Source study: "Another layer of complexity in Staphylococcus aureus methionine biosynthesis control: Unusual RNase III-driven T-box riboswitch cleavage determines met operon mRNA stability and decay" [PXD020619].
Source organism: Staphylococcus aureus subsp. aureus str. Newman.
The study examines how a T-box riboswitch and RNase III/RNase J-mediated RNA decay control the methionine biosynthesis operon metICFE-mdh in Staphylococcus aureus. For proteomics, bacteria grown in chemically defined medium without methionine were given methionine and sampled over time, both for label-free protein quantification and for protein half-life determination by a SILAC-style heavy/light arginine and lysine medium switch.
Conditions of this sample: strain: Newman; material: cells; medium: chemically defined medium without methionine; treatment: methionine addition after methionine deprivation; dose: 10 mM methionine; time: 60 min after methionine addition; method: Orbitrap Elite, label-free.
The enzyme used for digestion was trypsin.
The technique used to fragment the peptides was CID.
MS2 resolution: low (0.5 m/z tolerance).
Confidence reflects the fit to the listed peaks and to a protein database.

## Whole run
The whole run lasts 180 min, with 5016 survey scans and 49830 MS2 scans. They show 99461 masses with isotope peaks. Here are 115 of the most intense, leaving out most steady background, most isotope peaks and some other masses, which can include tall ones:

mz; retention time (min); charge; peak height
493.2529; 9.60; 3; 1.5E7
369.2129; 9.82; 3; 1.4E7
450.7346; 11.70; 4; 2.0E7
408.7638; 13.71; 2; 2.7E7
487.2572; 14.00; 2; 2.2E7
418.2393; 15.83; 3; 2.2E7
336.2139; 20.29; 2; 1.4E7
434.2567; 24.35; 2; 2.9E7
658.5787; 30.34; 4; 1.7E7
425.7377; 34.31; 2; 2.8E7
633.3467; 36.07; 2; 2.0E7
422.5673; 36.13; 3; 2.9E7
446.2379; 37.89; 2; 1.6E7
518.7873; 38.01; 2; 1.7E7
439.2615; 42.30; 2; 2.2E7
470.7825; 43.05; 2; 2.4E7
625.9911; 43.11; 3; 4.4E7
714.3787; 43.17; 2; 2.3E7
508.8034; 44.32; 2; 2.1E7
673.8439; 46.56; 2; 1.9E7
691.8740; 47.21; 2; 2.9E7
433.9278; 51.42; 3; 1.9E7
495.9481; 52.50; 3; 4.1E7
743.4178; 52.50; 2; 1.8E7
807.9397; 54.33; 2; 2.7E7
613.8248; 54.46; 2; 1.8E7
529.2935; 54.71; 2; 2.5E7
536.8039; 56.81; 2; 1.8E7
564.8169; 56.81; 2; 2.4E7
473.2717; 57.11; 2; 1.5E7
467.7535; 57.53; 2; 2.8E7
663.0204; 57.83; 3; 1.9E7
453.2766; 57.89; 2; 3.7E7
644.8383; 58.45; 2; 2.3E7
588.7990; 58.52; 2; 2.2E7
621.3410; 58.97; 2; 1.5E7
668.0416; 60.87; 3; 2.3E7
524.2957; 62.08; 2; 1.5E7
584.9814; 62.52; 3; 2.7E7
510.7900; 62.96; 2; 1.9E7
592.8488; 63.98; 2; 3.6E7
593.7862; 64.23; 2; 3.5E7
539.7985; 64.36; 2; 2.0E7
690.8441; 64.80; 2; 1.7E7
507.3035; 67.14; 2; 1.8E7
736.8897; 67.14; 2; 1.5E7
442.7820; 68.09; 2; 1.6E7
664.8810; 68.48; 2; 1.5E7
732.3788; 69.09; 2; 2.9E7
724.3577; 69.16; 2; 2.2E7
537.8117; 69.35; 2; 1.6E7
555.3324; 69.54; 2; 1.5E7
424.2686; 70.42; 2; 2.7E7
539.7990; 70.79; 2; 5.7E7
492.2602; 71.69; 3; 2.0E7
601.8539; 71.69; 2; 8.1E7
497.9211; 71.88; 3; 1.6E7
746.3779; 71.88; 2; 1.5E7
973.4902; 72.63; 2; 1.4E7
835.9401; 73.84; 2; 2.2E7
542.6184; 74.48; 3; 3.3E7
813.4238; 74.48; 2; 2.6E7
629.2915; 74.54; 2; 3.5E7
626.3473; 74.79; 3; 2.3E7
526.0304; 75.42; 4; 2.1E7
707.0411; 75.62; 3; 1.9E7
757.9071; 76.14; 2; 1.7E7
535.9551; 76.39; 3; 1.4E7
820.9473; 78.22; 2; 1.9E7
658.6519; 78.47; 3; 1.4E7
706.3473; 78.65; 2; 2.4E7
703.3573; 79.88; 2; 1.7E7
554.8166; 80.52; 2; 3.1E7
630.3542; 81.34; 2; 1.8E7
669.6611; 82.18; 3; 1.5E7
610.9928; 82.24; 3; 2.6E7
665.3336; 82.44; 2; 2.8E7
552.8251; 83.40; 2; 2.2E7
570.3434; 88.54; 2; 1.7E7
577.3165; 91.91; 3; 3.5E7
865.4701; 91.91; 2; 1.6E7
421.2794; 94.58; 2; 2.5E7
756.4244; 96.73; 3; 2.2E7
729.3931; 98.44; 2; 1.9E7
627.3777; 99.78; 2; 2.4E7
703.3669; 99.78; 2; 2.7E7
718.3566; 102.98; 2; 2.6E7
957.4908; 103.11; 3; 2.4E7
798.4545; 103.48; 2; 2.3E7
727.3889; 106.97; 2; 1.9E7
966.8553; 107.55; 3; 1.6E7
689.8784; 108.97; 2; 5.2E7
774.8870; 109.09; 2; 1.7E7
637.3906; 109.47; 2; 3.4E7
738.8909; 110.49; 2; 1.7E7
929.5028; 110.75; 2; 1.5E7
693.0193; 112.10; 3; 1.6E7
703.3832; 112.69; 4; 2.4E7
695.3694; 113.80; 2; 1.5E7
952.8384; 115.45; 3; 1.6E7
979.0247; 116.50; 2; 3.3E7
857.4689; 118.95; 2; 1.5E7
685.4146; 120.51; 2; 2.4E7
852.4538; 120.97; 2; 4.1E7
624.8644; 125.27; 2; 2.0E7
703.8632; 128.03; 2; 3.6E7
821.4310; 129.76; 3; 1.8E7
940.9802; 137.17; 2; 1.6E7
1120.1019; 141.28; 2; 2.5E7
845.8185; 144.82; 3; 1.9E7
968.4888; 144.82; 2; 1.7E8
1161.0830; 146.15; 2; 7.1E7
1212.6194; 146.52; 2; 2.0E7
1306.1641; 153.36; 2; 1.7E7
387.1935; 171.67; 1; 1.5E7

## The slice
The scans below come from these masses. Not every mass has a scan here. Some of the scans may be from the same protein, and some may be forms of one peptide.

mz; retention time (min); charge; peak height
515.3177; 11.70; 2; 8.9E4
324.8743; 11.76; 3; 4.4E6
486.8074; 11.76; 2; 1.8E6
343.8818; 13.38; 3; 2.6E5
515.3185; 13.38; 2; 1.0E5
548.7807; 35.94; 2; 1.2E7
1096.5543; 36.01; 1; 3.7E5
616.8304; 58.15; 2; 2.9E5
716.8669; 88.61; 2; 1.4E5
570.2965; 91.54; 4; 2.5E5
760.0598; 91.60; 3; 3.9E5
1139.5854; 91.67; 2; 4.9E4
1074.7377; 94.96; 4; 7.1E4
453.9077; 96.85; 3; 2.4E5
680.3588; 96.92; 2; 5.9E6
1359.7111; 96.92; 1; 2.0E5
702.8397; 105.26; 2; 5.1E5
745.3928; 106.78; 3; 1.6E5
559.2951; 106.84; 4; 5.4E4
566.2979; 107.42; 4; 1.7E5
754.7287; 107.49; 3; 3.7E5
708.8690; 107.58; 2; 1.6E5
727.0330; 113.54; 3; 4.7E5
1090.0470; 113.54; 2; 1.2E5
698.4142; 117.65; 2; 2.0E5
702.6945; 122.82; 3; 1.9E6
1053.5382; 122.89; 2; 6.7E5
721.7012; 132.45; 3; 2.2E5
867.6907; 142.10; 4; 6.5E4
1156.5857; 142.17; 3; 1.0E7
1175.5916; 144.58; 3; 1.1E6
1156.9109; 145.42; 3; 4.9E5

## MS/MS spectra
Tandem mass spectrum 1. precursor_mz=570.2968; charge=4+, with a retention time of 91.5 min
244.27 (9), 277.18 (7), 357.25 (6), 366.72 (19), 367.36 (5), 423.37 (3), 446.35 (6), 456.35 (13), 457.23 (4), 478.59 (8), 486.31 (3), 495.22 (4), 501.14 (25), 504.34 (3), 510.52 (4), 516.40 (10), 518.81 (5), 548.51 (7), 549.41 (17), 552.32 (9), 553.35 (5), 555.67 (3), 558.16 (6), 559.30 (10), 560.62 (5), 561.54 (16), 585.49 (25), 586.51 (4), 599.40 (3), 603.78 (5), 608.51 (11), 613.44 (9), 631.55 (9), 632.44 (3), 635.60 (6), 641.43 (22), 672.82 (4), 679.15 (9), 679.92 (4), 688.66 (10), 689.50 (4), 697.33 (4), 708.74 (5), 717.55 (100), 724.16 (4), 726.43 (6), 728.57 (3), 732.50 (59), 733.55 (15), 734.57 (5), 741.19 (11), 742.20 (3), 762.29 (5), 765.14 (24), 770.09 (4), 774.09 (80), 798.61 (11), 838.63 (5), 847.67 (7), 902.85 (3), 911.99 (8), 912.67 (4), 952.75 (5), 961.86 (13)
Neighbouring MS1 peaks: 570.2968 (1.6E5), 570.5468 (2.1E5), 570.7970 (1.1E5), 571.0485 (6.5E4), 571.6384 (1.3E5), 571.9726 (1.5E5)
Ranked matches: {"RISEIEKM[+15.9949]EEDGLFEVLPK": "99%"}
What each peak is:
| m/z | ion |
|---|---|
| 244.27 | y2 |
| 456.35 | y4 |
| 585.49 | y5 |
| 732.50 | y6 |
| 366.72 | y6++ |
| 486.31 | b4 |
| 599.40 | b5 |
| 728.57 | b6 |
| 631.55 | b10++ |
| 717.55 | b12++ |
| 774.09 | b13++ |
| 516.40 | b13+++ |
| 847.67 | b14++ |
| 911.99 | b15++ |
| 608.51 | b15+++ |
| 765.14 | b13-H2O++ |
| 641.43 | y16+++ or b16+++ |
| 961.86 | y16++ or b16++ |
| 457.23 | y4 13C |
| 586.51 | y5 13C |
| 733.55 | y6 13C |

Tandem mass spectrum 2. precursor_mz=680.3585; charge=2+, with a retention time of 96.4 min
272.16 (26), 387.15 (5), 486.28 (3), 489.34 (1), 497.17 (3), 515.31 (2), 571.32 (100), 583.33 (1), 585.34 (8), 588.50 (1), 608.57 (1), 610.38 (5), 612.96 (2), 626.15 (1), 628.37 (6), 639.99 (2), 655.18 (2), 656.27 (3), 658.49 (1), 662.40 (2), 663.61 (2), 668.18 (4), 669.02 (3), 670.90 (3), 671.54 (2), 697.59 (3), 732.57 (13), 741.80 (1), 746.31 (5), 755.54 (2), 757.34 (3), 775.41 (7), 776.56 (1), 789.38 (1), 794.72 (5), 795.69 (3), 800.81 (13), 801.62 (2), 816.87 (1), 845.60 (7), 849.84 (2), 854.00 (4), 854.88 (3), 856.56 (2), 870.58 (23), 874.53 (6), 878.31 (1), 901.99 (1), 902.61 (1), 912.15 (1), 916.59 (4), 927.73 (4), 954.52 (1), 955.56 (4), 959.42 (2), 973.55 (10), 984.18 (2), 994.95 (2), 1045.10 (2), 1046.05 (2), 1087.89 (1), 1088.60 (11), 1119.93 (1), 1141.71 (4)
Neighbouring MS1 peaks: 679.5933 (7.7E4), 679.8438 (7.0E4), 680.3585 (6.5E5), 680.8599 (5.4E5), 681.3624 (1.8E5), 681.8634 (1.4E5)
Ranked matches: {"SMPQALFVVDPR": "99%"}
What each peak is:
| m/z | ion |
|---|---|
| 272.16 | y2 |
| 387.15 | y3 |
| 486.28 | y4 |
| 585.34 | y5 |
| 732.57 | y6 |
| 845.60 | y7 |
| 916.59 | y8 |
| 1141.71 | y10 |
| 571.32 | y10++ |
| 628.37 | b6 |
| 775.41 | b7 |
| 874.53 | b8 |
| 973.55 | b9 |
| 1088.60 | b10 |
| 497.17 | b5-H2O |
| 610.38 | b6-H2O |
| 757.34 | b7-H2O |
| 856.56 | b8-H2O |
| 955.56 | b9-H2O |
| 776.56 | b7 13C |

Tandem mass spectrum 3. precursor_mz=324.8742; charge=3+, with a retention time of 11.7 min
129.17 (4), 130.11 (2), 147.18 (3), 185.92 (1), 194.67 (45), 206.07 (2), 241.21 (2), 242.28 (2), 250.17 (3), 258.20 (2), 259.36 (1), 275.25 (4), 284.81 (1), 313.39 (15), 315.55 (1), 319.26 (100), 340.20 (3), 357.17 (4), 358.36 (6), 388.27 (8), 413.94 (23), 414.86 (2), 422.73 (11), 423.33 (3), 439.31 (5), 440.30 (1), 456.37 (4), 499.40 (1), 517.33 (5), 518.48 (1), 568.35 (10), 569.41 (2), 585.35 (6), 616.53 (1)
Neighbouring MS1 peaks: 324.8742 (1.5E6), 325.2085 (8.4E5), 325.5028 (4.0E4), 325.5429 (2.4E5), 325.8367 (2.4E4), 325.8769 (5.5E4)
Ranked matches: {"KEVVELKK": "99%"}
What each peak is:
| m/z | ion |
|---|---|
| 147.18 | y1 |
| 275.25 | y2 |
| 388.27 | y3 |
| 194.67 | y3++ |
| 517.33 | y4 |
| 358.36 | y6++ |
| 422.73 | y7++ |
| 357.17 | b3 |
| 456.37 | b4 |
| 585.35 | b5 |
| 129.17 | y1-H2O |
| 250.17 | y4-H2O++ |
| 241.21 | b2-NH3 |
| 340.20 | b3-NH3 |
| 439.31 | b4-NH3 |
| 568.35 | b5-NH3 |
| 413.94 | b7++ or y7-H2O++ |
| 319.26 | precursor-H2O+++ |
| 440.30 | b4-NH3 13C |
| 518.48 | y4 13C |
| 569.41 | b5-NH3 13C |

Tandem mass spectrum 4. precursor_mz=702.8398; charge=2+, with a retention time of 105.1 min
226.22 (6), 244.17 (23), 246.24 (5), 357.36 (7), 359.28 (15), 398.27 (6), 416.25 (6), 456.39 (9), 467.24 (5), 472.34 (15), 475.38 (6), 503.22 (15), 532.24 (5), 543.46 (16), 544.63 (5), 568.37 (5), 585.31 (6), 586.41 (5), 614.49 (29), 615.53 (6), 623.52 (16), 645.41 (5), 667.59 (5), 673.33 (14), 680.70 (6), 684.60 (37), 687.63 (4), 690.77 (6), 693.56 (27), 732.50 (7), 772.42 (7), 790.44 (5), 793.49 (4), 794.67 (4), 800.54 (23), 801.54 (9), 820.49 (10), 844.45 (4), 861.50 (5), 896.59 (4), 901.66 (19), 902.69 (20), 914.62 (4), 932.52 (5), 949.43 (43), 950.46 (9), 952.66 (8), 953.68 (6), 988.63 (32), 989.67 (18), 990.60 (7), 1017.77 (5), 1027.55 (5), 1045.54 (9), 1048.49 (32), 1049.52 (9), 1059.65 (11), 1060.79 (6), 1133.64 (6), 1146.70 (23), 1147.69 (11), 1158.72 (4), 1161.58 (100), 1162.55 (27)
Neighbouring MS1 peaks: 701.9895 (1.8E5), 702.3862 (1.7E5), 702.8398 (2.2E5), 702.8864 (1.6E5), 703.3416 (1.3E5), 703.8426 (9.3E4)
Relative to scan 1, this peptide measures about 873.49 Da lighter. Recurring here: that scan's y2, y4, y5 and y6.
Ranked matches: {"M[+15.9949]E[-18.0106]EDGLFEVLPK": "80%", "M[+15.9949]EE[-18.0106]DGLFEVLPK": "5%"}
What each peak is, assuming the first:
| m/z | ion |
|---|---|
| 244.17 | y2 |
| 357.36 | y3 |
| 456.39 | y4 |
| 585.31 | y5 |
| 732.50 | y6 |
| 902.69 | y8 |
| 1017.77 | y9 |
| 1146.70 | y10 |
| 503.22 | b4 |
| 673.33 | b6 |
| 820.49 | b7 |
| 949.43 | b8 |
| 1048.49 | b9 |
| 1161.58 | b10 |
| 226.22 | y2-H2O |
| 568.37 | y5-NH3 |
| 532.24 | a5 |
| 645.41 | a6 |
| 1133.64 | a10 |
| 950.46 | b8 13C |
| 1049.52 | b9 13C |
| 1147.69 | y10 13C |
| 1162.55 | b10 13C |

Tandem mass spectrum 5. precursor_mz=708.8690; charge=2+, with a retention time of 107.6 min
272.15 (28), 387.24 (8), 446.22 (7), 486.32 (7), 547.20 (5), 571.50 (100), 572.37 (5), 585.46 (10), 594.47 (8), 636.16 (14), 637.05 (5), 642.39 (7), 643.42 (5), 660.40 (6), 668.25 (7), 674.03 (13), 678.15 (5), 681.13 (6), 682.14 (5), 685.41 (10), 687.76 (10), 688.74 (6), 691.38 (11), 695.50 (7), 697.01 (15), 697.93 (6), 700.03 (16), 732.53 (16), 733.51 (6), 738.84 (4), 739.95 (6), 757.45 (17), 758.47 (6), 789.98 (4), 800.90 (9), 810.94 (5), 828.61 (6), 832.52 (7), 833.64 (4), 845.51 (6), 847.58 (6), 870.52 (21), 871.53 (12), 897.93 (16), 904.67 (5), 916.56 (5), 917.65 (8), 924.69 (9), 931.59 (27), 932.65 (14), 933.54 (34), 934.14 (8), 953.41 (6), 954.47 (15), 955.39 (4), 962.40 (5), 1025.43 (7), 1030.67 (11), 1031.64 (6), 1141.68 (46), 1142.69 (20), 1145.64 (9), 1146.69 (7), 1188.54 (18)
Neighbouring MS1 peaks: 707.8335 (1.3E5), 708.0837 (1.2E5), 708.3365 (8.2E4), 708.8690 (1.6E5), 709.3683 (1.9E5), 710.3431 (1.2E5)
Against scan 2, this peptide measures about 57.02 Da heavier. Recurring here: that scan's y3, y4, y5, y6, y7, y8, y10 and y10++. Shifted by that mass: that scan's b6 to 685.41, b7 to 832.52, b8 to 931.59, b9 to 1030.67, b10 to 1145.64.
Ranked matches: {"[+57.0215]-SMPQALFVVDPR": "85%"}
What each peak is:
| m/z | ion |
|---|---|
| 272.15 | y2 |
| 387.24 | y3 |
| 486.32 | y4 |
| 585.46 | y5 |
| 732.53 | y6 |
| 845.51 | y7 |
| 916.56 | y8 |
| 1141.68 | y10 |
| 571.50 | y10++ |
| 572.37 | b5 |
| 685.41 | b6 |
| 832.52 | b7 |
| 931.59 | b8 |
| 1030.67 | b9 |
| 1145.64 | b10 |
| 828.61 | y7-NH3 |
| 700.03 | precursor-H2O++ |
| 733.51 | y6 13C |
| 833.64 | b7 13C |
| 932.65 | b8 13C |
| 1031.64 | b9 13C |
| 1142.69 | y10 13C |
| 1146.69 | b10 13C |

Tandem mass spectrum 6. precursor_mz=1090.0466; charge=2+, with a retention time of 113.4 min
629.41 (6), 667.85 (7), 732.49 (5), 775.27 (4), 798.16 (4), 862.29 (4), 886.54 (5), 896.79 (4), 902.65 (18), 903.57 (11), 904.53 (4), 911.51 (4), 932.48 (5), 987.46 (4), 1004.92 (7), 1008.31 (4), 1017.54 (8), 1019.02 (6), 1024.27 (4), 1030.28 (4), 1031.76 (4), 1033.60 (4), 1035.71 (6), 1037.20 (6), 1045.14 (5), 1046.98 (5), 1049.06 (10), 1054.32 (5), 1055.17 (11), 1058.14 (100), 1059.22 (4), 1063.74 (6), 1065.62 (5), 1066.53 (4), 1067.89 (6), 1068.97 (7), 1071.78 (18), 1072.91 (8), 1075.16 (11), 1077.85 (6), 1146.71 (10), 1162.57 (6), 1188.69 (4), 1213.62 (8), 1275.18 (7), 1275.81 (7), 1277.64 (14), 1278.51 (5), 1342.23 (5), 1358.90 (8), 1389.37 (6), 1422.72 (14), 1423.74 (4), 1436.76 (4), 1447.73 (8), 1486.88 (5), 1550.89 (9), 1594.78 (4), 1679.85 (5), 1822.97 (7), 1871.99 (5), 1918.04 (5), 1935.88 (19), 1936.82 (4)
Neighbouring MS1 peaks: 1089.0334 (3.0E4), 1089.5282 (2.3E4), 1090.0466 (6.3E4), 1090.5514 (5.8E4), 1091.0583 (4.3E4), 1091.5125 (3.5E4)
Ranked matches: {"[+57.0215]-ISEIEKM[+15.9949]EEDGLFEVLPK": "85%"}
What each peak is:
| m/z | ion |
|---|---|
| 732.49 | y6 |
| 902.65 | y8 |
| 1146.71 | y10 |
| 1275.81 | y11 |
| 1422.72 | y12 |
| 1550.89 | y13 |
| 1679.85 | y14 |
| 629.41 | b5 |
| 904.53 | b7 |
| 1033.60 | b8 |
| 1162.57 | b9 |
| 1277.64 | b10 |
| 1447.73 | b12 |
| 1594.78 | b13 |
| 1822.97 | b15 |
| 1935.88 | b16 |
| 886.54 | b7-H2O |
| 1918.04 | b16-H2O |
| 903.57 | y8 13C |
| 1278.51 | b10 13C |
| 1423.74 | y12 13C |
| 1936.82 | b16 13C |

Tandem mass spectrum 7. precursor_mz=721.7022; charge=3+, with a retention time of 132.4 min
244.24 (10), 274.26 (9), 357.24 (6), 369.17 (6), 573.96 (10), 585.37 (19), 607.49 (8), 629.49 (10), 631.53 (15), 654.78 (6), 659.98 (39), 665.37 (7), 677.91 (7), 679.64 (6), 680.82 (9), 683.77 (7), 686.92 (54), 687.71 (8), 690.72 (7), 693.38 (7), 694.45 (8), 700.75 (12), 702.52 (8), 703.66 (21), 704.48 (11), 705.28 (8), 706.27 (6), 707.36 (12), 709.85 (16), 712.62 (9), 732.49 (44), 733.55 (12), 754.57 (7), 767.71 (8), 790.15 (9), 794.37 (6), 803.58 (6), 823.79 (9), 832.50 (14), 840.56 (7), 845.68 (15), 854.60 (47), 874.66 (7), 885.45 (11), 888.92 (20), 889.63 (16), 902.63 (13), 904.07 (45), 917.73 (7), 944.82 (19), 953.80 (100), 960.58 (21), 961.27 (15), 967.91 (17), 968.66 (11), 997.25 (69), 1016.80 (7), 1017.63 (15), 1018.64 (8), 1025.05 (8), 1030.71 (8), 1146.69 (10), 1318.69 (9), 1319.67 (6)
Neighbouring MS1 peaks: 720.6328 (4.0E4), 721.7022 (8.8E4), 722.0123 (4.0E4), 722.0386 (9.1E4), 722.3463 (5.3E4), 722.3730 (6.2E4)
Against scan 6, the neutral mass is about 15.99 Da lighter. Recurring here: that scan's b5, y6 and y8.
Ranked matches: {"[+57.0215]-ISEIEKMEEDGLFEVLPK": "65%"}
What each peak is:
| m/z | ion |
|---|---|
| 244.24 | y2 |
| 357.24 | y3 |
| 585.37 | y5 |
| 732.49 | y6 |
| 845.68 | y7 |
| 902.63 | y8 |
| 832.50 | y14++ |
| 888.92 | y15++ |
| 953.80 | y16++ |
| 997.25 | y17++ |
| 665.37 | y17+++ |
| 629.49 | b5 |
| 631.53 | b10++ |
| 1318.69 | b11 |
| 659.98 | b11++ |
| 790.15 | b13++ |
| 854.60 | b14++ |
| 904.07 | b15++ |
| 960.58 | b16++ |
| 369.17 | b3-H2O |
| 707.36 | b12-H2O++ |
| 573.96 | b9++ or y10++ |
| 1017.63 | y9 or b8 |
| 1146.69 | y10 or b9 |
| 733.55 | y6 13C |
| 1319.67 | b11 13C |

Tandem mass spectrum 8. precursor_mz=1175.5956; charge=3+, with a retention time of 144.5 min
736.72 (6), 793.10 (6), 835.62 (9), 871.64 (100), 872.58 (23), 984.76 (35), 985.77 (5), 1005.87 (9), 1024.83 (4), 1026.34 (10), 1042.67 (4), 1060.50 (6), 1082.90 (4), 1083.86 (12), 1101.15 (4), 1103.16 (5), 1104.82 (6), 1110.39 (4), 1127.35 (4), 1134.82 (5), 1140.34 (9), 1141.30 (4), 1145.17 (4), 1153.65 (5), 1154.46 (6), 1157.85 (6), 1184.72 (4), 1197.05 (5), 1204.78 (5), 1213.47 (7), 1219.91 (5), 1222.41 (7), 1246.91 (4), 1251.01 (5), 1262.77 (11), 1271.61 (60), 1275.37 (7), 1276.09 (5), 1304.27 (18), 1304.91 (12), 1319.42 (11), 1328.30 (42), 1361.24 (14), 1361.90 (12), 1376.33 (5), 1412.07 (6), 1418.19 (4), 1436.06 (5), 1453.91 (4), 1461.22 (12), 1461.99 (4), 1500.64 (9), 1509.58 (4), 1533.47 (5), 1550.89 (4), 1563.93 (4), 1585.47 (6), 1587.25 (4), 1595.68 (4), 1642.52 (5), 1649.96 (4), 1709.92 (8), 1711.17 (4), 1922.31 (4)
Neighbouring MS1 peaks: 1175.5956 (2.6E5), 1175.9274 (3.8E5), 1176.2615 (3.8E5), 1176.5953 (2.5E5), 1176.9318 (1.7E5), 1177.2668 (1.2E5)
Ranked matches: {"[+57.0215]-KLNIPIVGIVDTNC[+57.0215]DPDEIDYVIPANDDAIR": "45%", "K[+57.0215]LNIPIVGIVDTNC[+57.0215]DPDEIDYVIPANDDAIR": "10%"}
What each peak is, assuming the first:
| m/z | ion |
|---|---|
| 871.64 | y8 |
| 984.76 | y9 |
| 1083.86 | y10 |
| 1246.91 | y11 |
| 1361.90 | y12 |
| 1103.16 | y19++ |
| 1153.65 | y20++ |
| 1500.64 | y27++ |
| 736.72 | b6 |
| 835.62 | b7 |
| 1005.87 | b9 |
| 1104.82 | b10 |
| 1219.91 | b11 |
| 1709.92 | b15 |
| 1922.31 | b17 |
| 1026.34 | b18++ |
| 1082.90 | b19++ |
| 1140.34 | b20++ |
| 1271.61 | b22++ |
| 1376.33 | b24++ |
| 1412.07 | b25++ |
| 872.58 | y8 13C |
| 985.77 | y9 13C |

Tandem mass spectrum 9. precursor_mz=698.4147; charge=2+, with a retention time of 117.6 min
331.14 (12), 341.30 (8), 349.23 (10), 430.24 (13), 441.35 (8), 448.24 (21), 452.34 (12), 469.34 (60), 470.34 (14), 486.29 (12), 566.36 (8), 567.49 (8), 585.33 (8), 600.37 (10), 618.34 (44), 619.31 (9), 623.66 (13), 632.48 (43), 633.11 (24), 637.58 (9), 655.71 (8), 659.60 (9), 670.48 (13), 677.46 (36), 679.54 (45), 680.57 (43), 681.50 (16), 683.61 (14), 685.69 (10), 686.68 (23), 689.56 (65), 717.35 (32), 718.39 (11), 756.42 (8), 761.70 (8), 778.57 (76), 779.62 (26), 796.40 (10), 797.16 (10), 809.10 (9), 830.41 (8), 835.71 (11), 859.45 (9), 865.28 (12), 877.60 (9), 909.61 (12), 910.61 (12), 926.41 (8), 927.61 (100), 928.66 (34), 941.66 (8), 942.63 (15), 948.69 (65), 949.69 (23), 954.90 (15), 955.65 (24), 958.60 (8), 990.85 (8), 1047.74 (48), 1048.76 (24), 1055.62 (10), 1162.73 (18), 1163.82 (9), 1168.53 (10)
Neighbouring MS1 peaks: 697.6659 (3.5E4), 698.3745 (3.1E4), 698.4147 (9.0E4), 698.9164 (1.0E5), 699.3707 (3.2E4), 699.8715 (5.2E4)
Ranked matches: {"KLNIPIVGIVDTN": "99%"}
What each peak is:
| m/z | ion |
|---|---|
| 349.23 | y3 |
| 448.24 | y4 |
| 618.34 | y6 |
| 717.35 | y7 |
| 830.41 | y8 |
| 927.61 | y9 |
| 469.34 | b4 |
| 566.36 | b5 |
| 679.54 | b6 |
| 778.57 | b7 |
| 835.71 | b8 |
| 948.69 | b9 |
| 1047.74 | b10 |
| 1162.73 | b11 |
| 632.48 | b12++ |
| 331.14 | y3-H2O |
| 430.24 | y4-H2O |
| 600.37 | y6-H2O |
| 452.34 | b4-NH3 |
| 761.70 | b7-NH3 |
| 441.35 | a4 |
| 689.56 | precursor-H2O++ |
| 470.34 | b4 13C |
| 619.31 | y6 13C |
| 718.39 | y7 13C |
| 779.62 | b7 13C |
| 928.66 | y9 13C |
| 949.69 | b9 13C |
| 1048.76 | b10 13C |
| 1163.82 | b11 13C |

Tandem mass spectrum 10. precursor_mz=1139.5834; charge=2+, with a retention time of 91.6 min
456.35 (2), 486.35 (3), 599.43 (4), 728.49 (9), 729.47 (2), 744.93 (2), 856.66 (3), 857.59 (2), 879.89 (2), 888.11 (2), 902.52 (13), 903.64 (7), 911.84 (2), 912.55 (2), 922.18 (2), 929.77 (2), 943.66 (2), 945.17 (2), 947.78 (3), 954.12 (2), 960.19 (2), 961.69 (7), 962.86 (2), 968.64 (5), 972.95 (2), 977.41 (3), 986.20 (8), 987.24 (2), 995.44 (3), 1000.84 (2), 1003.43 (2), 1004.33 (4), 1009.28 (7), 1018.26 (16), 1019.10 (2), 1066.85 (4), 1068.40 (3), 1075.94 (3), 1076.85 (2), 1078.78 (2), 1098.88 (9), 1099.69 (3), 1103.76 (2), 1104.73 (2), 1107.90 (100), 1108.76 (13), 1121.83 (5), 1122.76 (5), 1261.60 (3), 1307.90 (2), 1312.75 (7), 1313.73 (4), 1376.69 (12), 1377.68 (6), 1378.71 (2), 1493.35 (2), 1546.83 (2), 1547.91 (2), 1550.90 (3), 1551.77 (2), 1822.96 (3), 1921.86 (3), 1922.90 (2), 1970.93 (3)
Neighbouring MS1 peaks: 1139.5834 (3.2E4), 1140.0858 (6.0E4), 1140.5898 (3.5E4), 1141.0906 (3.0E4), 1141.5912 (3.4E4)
The same neutral mass as scan 1, at another charge and at about the same time. Recurring here: that scan's b4, b5, b6 and y4.
Ranked matches: {"RISEIEKM[+15.9949]EEDGLFEVLPK": "99%"}
What each peak is:
| m/z | ion |
|---|---|
| 456.35 | y4 |
| 902.52 | y8 |
| 1550.90 | y13 |
| 486.35 | b4 |
| 599.43 | b5 |
| 728.49 | b6 |
| 856.66 | b7 |
| 1261.60 | b10 |
| 1376.69 | b11 |
| 1546.83 | b13 |
| 1822.96 | b15 |
| 1018.26 | b17++ |
| 888.11 | y15-H2O++ |
| 1104.73 | a9 |
| 729.47 | b6 13C |
| 857.59 | b7 13C |
| 903.64 | y8 13C |
| 1377.68 | b11 13C |
| 1547.91 | b13 13C |
| 1551.77 | y13 13C |

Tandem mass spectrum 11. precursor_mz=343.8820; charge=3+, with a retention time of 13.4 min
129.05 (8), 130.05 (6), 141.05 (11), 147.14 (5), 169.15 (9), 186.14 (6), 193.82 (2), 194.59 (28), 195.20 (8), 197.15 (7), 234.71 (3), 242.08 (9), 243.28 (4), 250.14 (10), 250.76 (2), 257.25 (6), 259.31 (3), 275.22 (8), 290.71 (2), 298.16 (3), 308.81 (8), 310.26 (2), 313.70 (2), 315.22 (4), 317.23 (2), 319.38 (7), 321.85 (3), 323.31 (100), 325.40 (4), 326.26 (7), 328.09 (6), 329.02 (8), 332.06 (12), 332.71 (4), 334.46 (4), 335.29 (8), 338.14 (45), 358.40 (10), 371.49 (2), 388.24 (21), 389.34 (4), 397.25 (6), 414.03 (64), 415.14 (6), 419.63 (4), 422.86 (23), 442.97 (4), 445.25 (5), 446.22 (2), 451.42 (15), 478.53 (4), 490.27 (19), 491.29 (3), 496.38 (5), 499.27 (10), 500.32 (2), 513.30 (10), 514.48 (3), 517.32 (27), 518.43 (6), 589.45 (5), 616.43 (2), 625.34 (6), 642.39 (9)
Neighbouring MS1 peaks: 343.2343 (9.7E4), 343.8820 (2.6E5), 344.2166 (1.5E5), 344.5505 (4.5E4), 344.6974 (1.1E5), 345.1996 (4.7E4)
Compared with scan 3, the neutral mass is about 57.02 Da heavier. Shared peaks include scan 3's y1, y2, y3, y4, y6++ and y7++. Moved by the same mass: scan 3's b4 to 513.30, b5 to 642.39.
Ranked matches: {"[+57.0215]-KEVVELKK": "65%", "K[+57.0215]EVVELKK": "10%"}
What each peak is, assuming the first:
| m/z | ion |
|---|---|
| 147.14 | y1 |
| 275.22 | y2 |
| 388.24 | y3 |
| 517.32 | y4 |
| 616.43 | y5 |
| 308.81 | y5++ |
| 358.40 | y6++ |
| 422.86 | y7++ |
| 186.14 | b1 |
| 315.22 | b2 |
| 513.30 | b4 |
| 642.39 | b5 |
| 129.05 | y1-H2O |
| 499.27 | y4-H2O |
| 250.14 | y4-H2O++ |
| 298.16 | b2-NH3 |
| 397.25 | b3-NH3 |
| 338.14 | precursor-H2O+++ |
| 389.34 | y3 13C |
| 514.48 | b4 13C |
| 518.43 | y4 13C |

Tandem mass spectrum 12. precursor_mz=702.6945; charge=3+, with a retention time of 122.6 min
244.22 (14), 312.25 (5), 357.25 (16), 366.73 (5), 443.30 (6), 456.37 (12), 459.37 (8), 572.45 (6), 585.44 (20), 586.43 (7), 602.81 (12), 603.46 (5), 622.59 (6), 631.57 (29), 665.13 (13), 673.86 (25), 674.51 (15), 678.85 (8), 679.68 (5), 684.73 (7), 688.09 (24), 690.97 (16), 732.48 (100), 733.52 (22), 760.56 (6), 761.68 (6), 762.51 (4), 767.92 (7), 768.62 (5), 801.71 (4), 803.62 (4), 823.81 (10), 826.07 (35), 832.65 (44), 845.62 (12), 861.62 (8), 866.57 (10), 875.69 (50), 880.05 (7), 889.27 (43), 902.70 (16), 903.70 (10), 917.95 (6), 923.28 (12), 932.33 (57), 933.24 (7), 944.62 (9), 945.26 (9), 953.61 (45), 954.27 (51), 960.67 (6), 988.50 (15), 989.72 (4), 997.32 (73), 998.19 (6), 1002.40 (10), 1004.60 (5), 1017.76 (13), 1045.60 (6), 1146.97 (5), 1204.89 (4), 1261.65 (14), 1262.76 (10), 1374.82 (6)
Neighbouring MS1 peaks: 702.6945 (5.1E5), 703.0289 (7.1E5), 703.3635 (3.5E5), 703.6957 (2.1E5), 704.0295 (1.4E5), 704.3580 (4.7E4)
Relative to scan 6, the neutral mass is about 73.02 Da lighter. Shared peaks include that scan's y6 and y8. Moved by the same mass: that scan's b8 to 960.67, b12 to 1374.82.
Ranked matches: {"ISEIEKMEEDGLFEVLPK": "99%"}
What each peak is:
| m/z | ion |
|---|---|
| 244.22 | y2 |
| 357.25 | y3 |
| 456.37 | y4 |
| 585.44 | y5 |
| 732.48 | y6 |
| 366.73 | y6++ |
| 845.62 | y7 |
| 902.70 | y8 |
| 1017.76 | y9 |
| 767.92 | y13++ |
| 832.65 | y14++ |
| 889.27 | y15++ |
| 953.61 | y16++ |
| 997.32 | y17++ |
| 665.13 | y17+++ |
| 443.30 | b4 |
| 572.45 | b5 |
| 960.67 | b8 |
| 602.81 | b10++ |
| 1261.65 | b11 |
| 631.57 | b11++ |
| 1374.82 | b12 |
| 688.09 | b12++ |
| 826.07 | b14++ |
| 875.69 | b15++ |
| 932.33 | b16++ |
| 880.05 | y15-H2O++ |
| 944.62 | y16-H2O++ |
| 312.25 | b3-H2O |
| 678.85 | b12-H2O++ |
| 866.57 | b15-H2O++ |
| 923.28 | b16-H2O++ |
| 586.43 | y5 13C |
| 733.52 | y6 13C |
| 903.70 | y8 13C |
| 1262.76 | b11 13C |

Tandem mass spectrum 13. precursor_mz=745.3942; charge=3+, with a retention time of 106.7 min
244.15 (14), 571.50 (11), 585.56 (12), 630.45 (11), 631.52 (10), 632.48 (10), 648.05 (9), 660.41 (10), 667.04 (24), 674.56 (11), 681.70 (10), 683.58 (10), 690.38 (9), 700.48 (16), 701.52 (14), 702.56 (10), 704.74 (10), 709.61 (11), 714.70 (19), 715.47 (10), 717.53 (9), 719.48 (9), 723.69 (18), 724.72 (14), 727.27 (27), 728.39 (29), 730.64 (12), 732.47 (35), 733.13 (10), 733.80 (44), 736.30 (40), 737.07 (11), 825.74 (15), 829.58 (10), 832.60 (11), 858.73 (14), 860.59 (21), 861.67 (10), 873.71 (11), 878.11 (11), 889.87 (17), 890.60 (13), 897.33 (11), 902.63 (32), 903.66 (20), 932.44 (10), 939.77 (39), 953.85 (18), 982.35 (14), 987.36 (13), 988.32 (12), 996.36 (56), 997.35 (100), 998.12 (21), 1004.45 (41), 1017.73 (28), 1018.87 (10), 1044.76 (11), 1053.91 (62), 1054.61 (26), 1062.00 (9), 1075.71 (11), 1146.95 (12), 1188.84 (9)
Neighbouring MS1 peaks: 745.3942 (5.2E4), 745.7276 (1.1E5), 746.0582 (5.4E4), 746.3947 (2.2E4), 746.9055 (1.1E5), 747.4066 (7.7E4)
Against scan 12, the neutral mass is about 128.10 Da heavier. Shared peaks include scan 12's b14++. Shifted by that mass, divided by the ion's charge: that scan's b5 to 700.48 (b6 here), y6 to 860.59 (y7 here), y16++ to 1017.73 (y17++ here).
Ranked matches: {"ISEIEKMEEDGLFEVLPKK": "90%"}
What each peak is:
| m/z | ion |
|---|---|
| 860.59 | y7 |
| 1017.73 | y17++ |
| 700.48 | b6 |
| 825.74 | b14++ |
| 1044.76 | b18++ |
| 932.44 | b16++ or a8 |
| 861.67 | y7 13C |

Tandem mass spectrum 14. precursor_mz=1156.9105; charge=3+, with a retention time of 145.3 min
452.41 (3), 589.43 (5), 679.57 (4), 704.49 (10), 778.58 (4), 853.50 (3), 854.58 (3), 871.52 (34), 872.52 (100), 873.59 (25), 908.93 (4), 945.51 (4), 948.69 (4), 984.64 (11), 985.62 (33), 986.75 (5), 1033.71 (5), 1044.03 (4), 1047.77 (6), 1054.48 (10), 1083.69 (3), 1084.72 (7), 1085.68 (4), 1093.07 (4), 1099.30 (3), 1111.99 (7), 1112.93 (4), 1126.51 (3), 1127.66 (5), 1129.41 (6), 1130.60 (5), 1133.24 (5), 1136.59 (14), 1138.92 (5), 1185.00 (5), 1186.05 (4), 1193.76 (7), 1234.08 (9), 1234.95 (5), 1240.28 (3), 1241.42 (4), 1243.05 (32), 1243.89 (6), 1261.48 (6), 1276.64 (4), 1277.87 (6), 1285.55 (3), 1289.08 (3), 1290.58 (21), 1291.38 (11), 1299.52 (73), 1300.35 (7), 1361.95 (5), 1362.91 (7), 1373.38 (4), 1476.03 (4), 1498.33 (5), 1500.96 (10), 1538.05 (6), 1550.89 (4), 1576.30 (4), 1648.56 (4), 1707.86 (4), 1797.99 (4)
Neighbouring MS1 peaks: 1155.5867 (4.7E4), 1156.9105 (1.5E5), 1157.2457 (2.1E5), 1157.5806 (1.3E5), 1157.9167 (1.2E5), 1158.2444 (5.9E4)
Ranked matches: {"KLNIPIVGIVDTNC[+57.0215]DPDEIDYVIPAN[+0.9840]DDAIR": "45%", "KLNIPIVGIVDTN[+0.9840]C[+57.0215]DPDEIDYVIPANDDAIR": "30%"}
What each peak is, assuming the first:
| m/z | ion |
|---|---|
| 589.43 | y5 |
| 704.49 | y6 |
| 872.52 | y8 |
| 985.62 | y9 |
| 1084.72 | y10 |
| 1362.91 | y12 |
| 1476.03 | y13 |
| 1500.96 | y27++ |
| 679.57 | b6 |
| 778.58 | b7 |
| 948.69 | b9 |
| 1047.77 | b10 |
| 1538.05 | b14 |
| 1054.48 | b19++ |
| 1243.05 | b22++ |
| 1299.52 | b23++ |
| 1498.33 | b27++ |
| 854.58 | y8-H2O |
| 452.41 | b4-NH3 |
| 1290.58 | b23-H2O++ |
| 1234.08 | b22-H2O++ or b22-NH3++ |
| 873.59 | y8 13C |
| 986.75 | y9 13C |
| 1085.68 | y10 13C |

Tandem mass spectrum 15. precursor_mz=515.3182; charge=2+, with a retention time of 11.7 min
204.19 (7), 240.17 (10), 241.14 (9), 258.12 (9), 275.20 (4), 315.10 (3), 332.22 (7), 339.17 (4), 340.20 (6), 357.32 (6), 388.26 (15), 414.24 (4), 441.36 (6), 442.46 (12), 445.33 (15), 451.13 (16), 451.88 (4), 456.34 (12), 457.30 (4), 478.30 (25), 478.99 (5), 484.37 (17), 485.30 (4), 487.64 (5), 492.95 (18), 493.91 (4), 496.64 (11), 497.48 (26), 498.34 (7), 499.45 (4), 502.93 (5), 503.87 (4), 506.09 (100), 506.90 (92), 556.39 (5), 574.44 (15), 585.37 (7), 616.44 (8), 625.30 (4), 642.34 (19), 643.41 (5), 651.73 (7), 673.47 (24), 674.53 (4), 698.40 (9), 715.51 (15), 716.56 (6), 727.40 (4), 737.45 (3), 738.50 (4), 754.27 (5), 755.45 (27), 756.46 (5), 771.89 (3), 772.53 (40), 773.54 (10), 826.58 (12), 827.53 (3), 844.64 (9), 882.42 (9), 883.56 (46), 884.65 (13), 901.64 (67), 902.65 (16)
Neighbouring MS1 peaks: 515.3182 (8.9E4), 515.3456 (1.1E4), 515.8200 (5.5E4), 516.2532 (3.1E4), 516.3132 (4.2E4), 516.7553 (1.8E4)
Ranked matches: not identified

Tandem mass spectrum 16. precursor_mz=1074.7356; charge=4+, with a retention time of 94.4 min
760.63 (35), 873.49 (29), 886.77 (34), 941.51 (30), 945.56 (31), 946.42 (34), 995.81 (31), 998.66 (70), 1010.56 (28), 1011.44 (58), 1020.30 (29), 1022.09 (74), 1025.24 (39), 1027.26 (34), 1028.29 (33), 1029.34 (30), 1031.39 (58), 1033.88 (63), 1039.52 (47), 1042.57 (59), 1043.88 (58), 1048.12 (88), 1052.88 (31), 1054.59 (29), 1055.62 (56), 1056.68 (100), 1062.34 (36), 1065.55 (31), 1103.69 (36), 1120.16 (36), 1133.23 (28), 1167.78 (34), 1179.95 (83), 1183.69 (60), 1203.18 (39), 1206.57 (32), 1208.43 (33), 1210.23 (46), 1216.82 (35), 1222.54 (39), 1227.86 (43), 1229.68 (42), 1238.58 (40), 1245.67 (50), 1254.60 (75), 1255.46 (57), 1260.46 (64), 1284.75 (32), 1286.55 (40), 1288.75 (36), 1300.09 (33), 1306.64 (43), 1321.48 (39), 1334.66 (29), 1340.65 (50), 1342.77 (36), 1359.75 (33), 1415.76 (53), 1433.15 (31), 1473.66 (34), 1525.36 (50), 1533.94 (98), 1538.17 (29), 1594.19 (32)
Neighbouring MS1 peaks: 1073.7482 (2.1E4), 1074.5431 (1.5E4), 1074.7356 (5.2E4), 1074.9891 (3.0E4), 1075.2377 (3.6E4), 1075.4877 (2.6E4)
Ranked matches: {"M[+15.9949]ADAILEGQQGVSDEEVAAEQNIDLDEKEKSEETEATEE": "35%", "M[+15.9949]ADAILEGQQGVSNEEVAAEQNIDLDEKEKSEETEATEE via the M+1 peak": "20%"}
What each peak is, assuming the first:
| m/z | ion |
|---|---|
| 941.51 | y16++ |
| 1183.69 | y20++ |
| 1254.60 | y22++ |
| 1433.15 | y25++ |
| 945.56 | b9 |
| 1229.68 | b12 |
| 1208.43 | b23++ |
| 1334.66 | b37-H2O+++ |

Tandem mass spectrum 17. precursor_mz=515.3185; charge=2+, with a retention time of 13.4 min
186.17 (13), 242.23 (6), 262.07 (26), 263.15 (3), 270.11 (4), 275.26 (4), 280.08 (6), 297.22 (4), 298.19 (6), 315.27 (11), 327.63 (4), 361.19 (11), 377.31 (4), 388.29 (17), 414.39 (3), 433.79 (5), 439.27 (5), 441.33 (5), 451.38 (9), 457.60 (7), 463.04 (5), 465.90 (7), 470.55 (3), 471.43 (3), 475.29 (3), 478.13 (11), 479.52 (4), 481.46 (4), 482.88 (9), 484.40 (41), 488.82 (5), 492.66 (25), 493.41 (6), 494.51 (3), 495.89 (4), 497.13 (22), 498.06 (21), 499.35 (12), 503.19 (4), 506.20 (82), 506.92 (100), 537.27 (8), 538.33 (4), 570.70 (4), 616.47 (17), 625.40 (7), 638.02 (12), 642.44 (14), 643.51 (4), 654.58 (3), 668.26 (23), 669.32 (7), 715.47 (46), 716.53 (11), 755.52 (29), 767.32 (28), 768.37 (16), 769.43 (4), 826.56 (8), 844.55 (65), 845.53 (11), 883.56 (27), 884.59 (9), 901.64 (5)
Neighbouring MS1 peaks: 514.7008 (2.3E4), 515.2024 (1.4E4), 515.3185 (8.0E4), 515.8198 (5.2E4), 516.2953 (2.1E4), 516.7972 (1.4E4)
Against scan 3, the neutral mass is about 57.02 Da heavier. Shared peaks include scan 3's y2 and y3. Shifted by that mass: scan 3's b5 to 642.44.
Ranked matches: {"[+57.0215]-KEVVELKK": "50%", "K[+57.0215]EVVELKK": "25%"}
What each peak is, assuming the first:
| m/z | ion |
|---|---|
| 275.26 | y2 |
| 388.29 | y3 |
| 616.47 | y5 |
| 715.47 | y6 |
| 844.55 | y7 |
| 186.17 | b1 |
| 315.27 | b2 |
| 642.44 | b5 |
| 755.52 | b6 |
| 883.56 | b7 |
| 499.35 | y4-H2O |
| 826.56 | y7-H2O |
| 297.22 | b2-H2O |
| 298.19 | b2-NH3 |
| 625.40 | b5-NH3 |
| 506.20 | precursor-H2O++ |
| 643.51 | b5 13C |
| 716.53 | y6 13C |
| 845.53 | y7 13C |
| 884.59 | b7 13C |

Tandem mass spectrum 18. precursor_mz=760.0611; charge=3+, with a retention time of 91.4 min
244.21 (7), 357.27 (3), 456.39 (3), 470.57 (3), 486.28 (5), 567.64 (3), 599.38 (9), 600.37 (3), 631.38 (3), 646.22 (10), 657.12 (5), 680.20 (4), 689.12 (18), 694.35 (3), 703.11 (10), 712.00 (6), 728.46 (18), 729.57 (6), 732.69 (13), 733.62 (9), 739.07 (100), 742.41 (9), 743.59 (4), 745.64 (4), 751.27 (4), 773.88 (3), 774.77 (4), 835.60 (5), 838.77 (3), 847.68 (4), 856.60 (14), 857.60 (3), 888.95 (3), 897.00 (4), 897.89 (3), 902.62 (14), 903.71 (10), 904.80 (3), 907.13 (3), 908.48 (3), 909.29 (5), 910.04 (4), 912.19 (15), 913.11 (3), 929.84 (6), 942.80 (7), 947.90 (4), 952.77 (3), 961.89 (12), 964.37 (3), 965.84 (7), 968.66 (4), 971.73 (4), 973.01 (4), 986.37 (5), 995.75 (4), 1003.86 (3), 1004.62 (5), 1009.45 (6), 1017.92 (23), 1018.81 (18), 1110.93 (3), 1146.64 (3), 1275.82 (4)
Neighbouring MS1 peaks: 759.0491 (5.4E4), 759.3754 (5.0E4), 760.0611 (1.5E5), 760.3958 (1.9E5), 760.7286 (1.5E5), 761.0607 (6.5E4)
Same neutral mass as scan 1, in a different charge state and at about the same time. Recurring here: scan 1's b6, b10++, b13++, b14++, b15++, y2, y4 and y6.
Ranked matches: {"RISEIEKM[+15.9949]EEDGLFEVLPK": "99%"}
What each peak is:
| m/z | ion |
|---|---|
| 244.21 | y2 |
| 456.39 | y4 |
| 732.69 | y6 |
| 902.62 | y8 |
| 1146.64 | y10 |
| 1275.82 | y11 |
| 712.00 | y12++ |
| 897.00 | y15++ |
| 486.28 | b4 |
| 599.38 | b5 |
| 728.46 | b6 |
| 856.60 | b7 |
| 631.38 | b10++ |
| 689.12 | b11++ |
| 773.88 | b13++ |
| 847.68 | b14++ |
| 912.19 | b15++ |
| 1017.92 | b17++ |
| 703.11 | y12-H2O++ |
| 961.89 | y16++ or b16++ |
| 600.37 | b5 13C |
| 729.57 | b6 13C |
| 857.60 | b7 13C |
| 903.71 | y8 13C |

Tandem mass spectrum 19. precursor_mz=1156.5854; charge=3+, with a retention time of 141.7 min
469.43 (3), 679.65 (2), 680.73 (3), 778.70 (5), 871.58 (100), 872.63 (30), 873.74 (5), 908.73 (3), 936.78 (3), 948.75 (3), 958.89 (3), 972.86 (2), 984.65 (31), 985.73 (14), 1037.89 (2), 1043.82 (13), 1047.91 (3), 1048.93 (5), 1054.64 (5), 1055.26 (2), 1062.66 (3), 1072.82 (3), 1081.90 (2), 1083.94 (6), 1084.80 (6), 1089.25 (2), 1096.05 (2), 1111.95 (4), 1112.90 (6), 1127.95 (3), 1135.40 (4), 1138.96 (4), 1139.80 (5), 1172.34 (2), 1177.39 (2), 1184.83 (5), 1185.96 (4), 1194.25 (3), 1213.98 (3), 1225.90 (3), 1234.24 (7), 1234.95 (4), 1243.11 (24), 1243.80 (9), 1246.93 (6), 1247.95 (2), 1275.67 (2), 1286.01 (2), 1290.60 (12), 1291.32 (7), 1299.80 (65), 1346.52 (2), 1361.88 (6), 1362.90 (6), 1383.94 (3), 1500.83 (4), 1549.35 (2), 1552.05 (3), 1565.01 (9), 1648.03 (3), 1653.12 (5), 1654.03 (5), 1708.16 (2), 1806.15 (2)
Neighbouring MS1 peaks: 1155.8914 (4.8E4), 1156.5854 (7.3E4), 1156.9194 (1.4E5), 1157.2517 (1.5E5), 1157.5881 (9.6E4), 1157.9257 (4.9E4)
Relative to scan 9, the neutral mass is about 2071.92 Da heavier. Recurring here: scan 9's b4, b6, b7, b9 and b10.
Ranked matches: {"KLNIPIVGIVDTNC[+57.0215]DPDEIDYVIPANDDAIR": "90%"}
What each peak is:
| m/z | ion |
|---|---|
| 871.58 | y8 |
| 984.65 | y9 |
| 1361.88 | y12 |
| 908.73 | y16++ |
| 469.43 | b4 |
| 679.65 | b6 |
| 778.70 | b7 |
| 948.75 | b9 |
| 1047.91 | b10 |
| 1653.12 | b15 |
| 1111.95 | b20++ |
| 1243.11 | b22++ |
| 1290.60 | b23-H2O++ |
| 872.63 | y8 13C |
| 985.73 | y9 13C |
| 1362.90 | y12 13C |
| 1654.03 | b15 13C |

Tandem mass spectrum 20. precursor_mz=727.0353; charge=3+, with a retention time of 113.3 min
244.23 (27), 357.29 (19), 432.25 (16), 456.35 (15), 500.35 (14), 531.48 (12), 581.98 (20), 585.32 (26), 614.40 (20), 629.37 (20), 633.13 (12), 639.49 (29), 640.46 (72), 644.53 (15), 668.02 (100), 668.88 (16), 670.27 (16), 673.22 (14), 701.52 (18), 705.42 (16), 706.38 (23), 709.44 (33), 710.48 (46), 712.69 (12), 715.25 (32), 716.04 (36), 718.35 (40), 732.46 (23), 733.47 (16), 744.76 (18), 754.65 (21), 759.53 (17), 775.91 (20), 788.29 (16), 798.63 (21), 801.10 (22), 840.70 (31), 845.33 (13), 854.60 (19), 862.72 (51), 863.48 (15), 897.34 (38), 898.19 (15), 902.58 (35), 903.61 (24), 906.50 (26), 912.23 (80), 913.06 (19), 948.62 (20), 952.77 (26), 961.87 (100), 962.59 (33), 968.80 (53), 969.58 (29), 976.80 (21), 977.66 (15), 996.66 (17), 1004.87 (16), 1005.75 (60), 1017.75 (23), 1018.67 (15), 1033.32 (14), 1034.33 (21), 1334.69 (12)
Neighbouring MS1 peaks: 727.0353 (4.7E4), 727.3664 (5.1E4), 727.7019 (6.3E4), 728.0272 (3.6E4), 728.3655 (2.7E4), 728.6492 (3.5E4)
The same neutral mass as scan 6, in a different charge state and at about the same time. The peaks in common include that scan's b5, y6 and y8.
Ranked matches: {"[+57.0215]-ISEIEKM[+15.9949]EEDGLFEVLPK": "80%"}
What each peak is:
| m/z | ion |
|---|---|
| 244.23 | y2 |
| 357.29 | y3 |
| 456.35 | y4 |
| 585.32 | y5 |
| 732.46 | y6 |
| 845.33 | y7 |
| 902.58 | y8 |
| 1017.75 | y9 |
| 775.91 | y13++ |
| 840.70 | y14++ |
| 897.34 | y15++ |
| 961.87 | y16++ |
| 500.35 | b4 |
| 629.37 | b5 |
| 581.98 | b9++ |
| 639.49 | b10++ |
| 1334.69 | b11 |
| 668.02 | b11++ |
| 862.72 | b14++ |
| 912.23 | b15++ |
| 968.80 | b16++ |
| 903.61 | y8 13C |
| 1018.67 | y9 13C |

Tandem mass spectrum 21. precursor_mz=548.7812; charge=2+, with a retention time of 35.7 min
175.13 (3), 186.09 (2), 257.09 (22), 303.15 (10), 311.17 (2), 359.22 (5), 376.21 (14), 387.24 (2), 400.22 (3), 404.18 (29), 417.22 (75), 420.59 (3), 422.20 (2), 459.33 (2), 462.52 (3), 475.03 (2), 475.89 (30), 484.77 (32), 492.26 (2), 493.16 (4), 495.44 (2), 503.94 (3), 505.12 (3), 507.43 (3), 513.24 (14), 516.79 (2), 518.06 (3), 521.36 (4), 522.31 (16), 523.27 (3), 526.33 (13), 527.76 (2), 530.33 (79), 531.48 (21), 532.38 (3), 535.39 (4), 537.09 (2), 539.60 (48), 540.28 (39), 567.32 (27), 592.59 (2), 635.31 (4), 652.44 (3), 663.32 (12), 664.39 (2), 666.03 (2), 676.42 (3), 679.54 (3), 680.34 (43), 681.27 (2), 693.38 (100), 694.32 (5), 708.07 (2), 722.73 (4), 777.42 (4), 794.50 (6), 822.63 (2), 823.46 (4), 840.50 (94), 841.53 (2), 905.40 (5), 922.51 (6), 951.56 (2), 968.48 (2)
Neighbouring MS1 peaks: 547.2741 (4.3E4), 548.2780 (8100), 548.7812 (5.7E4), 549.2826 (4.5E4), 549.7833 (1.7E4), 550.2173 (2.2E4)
Ranked matches: {"AGQFYINQR": "99%"}
What each peak is:
| m/z | ion |
|---|---|
| 175.13 | y1 |
| 303.15 | y2 |
| 417.22 | y3 |
| 530.33 | y4 |
| 693.38 | y5 |
| 840.50 | y6 |
| 968.48 | y7 |
| 484.77 | y7++ |
| 257.09 | b3 |
| 404.18 | b4 |
| 567.32 | b5 |
| 680.34 | b6 |
| 794.50 | b7 |
| 922.51 | b8 |
| 400.22 | y3-NH3 |
| 676.42 | y5-NH3 |
| 823.46 | y6-NH3 |
| 663.32 | b6-NH3 |
| 777.42 | b7-NH3 |
| 905.40 | b8-NH3 |
| 376.21 | a4 |
| 513.24 | y4-NH3 or y8++ |
| 539.60 | precursor-H2O++ |
| 531.48 | y4 13C |
| 664.39 | b6-NH3 13C |
| 681.27 | b6 13C |
| 694.32 | y5 13C |
| 841.53 | y6 13C |

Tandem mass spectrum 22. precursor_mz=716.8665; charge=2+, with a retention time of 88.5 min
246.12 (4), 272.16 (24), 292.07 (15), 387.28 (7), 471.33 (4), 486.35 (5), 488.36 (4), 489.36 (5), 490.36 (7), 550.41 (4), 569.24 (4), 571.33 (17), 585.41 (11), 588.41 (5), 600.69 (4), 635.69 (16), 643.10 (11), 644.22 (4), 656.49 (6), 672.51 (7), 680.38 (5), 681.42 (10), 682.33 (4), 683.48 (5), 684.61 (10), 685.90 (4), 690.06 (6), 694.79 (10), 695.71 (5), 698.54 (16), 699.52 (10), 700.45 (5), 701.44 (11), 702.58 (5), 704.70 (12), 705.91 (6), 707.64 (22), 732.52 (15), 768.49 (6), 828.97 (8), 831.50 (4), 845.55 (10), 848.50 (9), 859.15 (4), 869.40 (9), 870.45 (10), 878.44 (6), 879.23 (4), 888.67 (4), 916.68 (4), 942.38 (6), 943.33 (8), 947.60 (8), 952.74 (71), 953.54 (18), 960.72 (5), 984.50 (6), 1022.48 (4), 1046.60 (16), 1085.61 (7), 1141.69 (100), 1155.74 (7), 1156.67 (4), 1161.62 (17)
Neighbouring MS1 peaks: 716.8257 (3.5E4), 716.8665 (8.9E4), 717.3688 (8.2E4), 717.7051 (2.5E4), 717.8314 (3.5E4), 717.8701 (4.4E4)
Against scan 5, this peptide measures about 15.99 Da heavier. Recurring here: that scan's y2, y3, y4, y5, y6, y7, y8 and y10. Shifted by that mass: that scan's b5 to 588.41, b6 to 701.44, b7 to 848.50, b8 to 947.60, b9 to 1046.60.
Ranked matches: {"[+57.0215]-SM[+15.9949]PQALFVVDPR": "85%"}
What each peak is:
| m/z | ion |
|---|---|
| 272.16 | y2 |
| 387.28 | y3 |
| 486.35 | y4 |
| 585.41 | y5 |
| 732.52 | y6 |
| 845.55 | y7 |
| 916.68 | y8 |
| 1141.69 | y10 |
| 292.07 | b2 |
| 588.41 | b5 |
| 701.44 | b6 |
| 848.50 | b7 |
| 947.60 | b8 |
| 1046.60 | b9 |
| 1161.62 | b10 |
| 571.33 | b5-NH3 |
| 683.48 | b6-H2O |
| 831.50 | b7-NH3 |
| 489.36 | a4 |
| 702.58 | b6 13C |

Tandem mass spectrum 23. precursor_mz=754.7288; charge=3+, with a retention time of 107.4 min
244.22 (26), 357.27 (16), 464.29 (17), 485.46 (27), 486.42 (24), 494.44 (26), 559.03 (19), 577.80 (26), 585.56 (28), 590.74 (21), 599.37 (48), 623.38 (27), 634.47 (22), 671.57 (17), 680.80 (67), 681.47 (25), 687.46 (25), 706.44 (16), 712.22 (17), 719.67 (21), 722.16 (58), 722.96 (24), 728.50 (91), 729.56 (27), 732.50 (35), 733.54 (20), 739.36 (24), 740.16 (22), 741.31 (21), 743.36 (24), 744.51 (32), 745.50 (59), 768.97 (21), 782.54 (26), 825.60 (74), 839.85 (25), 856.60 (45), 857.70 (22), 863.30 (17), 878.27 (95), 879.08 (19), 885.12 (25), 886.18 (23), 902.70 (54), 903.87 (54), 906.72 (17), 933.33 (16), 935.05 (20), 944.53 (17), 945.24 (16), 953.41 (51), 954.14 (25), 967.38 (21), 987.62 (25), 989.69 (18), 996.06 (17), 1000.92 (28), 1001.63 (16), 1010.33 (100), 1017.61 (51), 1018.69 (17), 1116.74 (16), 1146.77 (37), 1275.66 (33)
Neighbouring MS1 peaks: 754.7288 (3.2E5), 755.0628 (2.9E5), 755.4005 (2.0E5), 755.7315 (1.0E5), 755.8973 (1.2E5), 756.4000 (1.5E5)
Relative to scan 10, the neutral mass is about 15.99 Da lighter. The peaks in common include that scan's b5, b6, b7 and y8. Shifted by that mass, divided by the ion's charge: scan 10's b17++ to 1010.33.
Ranked matches: {"RISEIEKMEEDGLFEVLPK": "99%"}
What each peak is:
| m/z | ion |
|---|---|
| 244.22 | y2 |
| 585.56 | y5 |
| 732.50 | y6 |
| 902.70 | y8 |
| 1017.61 | y9 |
| 1146.77 | y10 |
| 1275.66 | y11 |
| 599.37 | b5 |
| 728.50 | b6 |
| 856.60 | b7 |
| 987.62 | b8 |
| 494.44 | b8++ |
| 1116.74 | b9 |
| 559.03 | b9++ |
| 623.38 | b10++ |
| 680.80 | b11++ |
| 903.87 | b15++ |
| 1010.33 | b17++ |
| 706.44 | b18+++ |
| 357.27 | b3 or y3 |
| 944.53 | b16-H2O++ or y16-H2O++ |
| 953.41 | y16++ or b16++ |
| 729.56 | b6 13C |
| 733.54 | y6 13C |
| 857.70 | b7 13C |
| 1018.69 | y9 13C |

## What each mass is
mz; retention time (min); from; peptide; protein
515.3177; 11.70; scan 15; unknown; -
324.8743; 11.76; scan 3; KEVVELKK; rpsB
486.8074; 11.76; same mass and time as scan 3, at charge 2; KEVVELKK; rpsB
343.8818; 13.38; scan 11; [+57.0215]-KEVVELKK (uncertain); rpsB, if the peptide is right
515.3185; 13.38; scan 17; [+57.0215]-KEVVELKK (uncertain); rpsB, if the peptide is right
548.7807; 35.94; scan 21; AGQFYINQR; rpsB
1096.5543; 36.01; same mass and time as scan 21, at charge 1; AGQFYINQR; rpsB
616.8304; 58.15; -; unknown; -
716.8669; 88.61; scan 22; [+57.0215]-SM[+15.9949]PQALFVVDPR; rpsB
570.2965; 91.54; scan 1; RISEIEKM[+15.9949]EEDGLFEVLPK; rpsB
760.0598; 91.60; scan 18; RISEIEKM[+15.9949]EEDGLFEVLPK; rpsB
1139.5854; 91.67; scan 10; RISEIEKM[+15.9949]EEDGLFEVLPK; rpsB
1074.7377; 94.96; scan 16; M[+15.9949]ADAILEGQQGVSDEEVAAEQNIDLDEKEKSEETEATEE (only a guess); rpsB (or a close relative), if the peptide is right
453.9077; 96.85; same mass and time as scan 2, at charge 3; SMPQALFVVDPR; rpsB
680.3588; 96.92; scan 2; SMPQALFVVDPR; rpsB
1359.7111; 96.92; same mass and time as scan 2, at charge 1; SMPQALFVVDPR; rpsB
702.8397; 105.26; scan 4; M[+15.9949]E[-18.0106]EDGLFEVLPK (site uncertain); rpsB
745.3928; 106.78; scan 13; ISEIEKMEEDGLFEVLPKK; rpsB
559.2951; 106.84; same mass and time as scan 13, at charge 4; ISEIEKMEEDGLFEVLPKK; rpsB
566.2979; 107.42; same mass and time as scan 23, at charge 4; RISEIEKMEEDGLFEVLPK; rpsB
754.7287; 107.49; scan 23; RISEIEKMEEDGLFEVLPK; rpsB
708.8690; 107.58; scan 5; [+57.0215]-SMPQALFVVDPR; rpsB
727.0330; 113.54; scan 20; [+57.0215]-ISEIEKM[+15.9949]EEDGLFEVLPK (uncertain); rpsB, if the peptide is right
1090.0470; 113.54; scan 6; [+57.0215]-ISEIEKM[+15.9949]EEDGLFEVLPK; rpsB
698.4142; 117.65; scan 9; KLNIPIVGIVDTN; rpsB
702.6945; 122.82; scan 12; ISEIEKMEEDGLFEVLPK; rpsB
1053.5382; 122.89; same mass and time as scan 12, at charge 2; ISEIEKMEEDGLFEVLPK; rpsB
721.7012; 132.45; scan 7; [+57.0215]-ISEIEKMEEDGLFEVLPK (uncertain); rpsB, if the peptide is right
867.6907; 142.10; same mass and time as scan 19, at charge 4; KLNIPIVGIVDTNC[+57.0215]DPDEIDYVIPANDDAIR; rpsB
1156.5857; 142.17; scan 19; KLNIPIVGIVDTNC[+57.0215]DPDEIDYVIPANDDAIR; rpsB
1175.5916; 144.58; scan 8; [+57.0215]-KLNIPIVGIVDTNC[+57.0215]DPDEIDYVIPANDDAIR (only a guess); rpsB, if the peptide is right
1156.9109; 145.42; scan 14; KLNIPIVGIVDTNC[+57.0215]DPDEIDYVIPAN[+0.9840]DDAIR (only a guess); rpsB, if the peptide is right

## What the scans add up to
- Scans 1, 2, 3, 4, 5, 6, 9, 10, 12, 13, 18, 19, 21, 22 and 23: 9 peptides of Small ribosomal subunit protein uS2 (rpsB, A6QGF6). These scans cover residues 87-95, 113-139, 156-167 and 178-208 of its 255 residues. Scans 7, 8, 11, 14, 16, 17 and 20 may belong here too.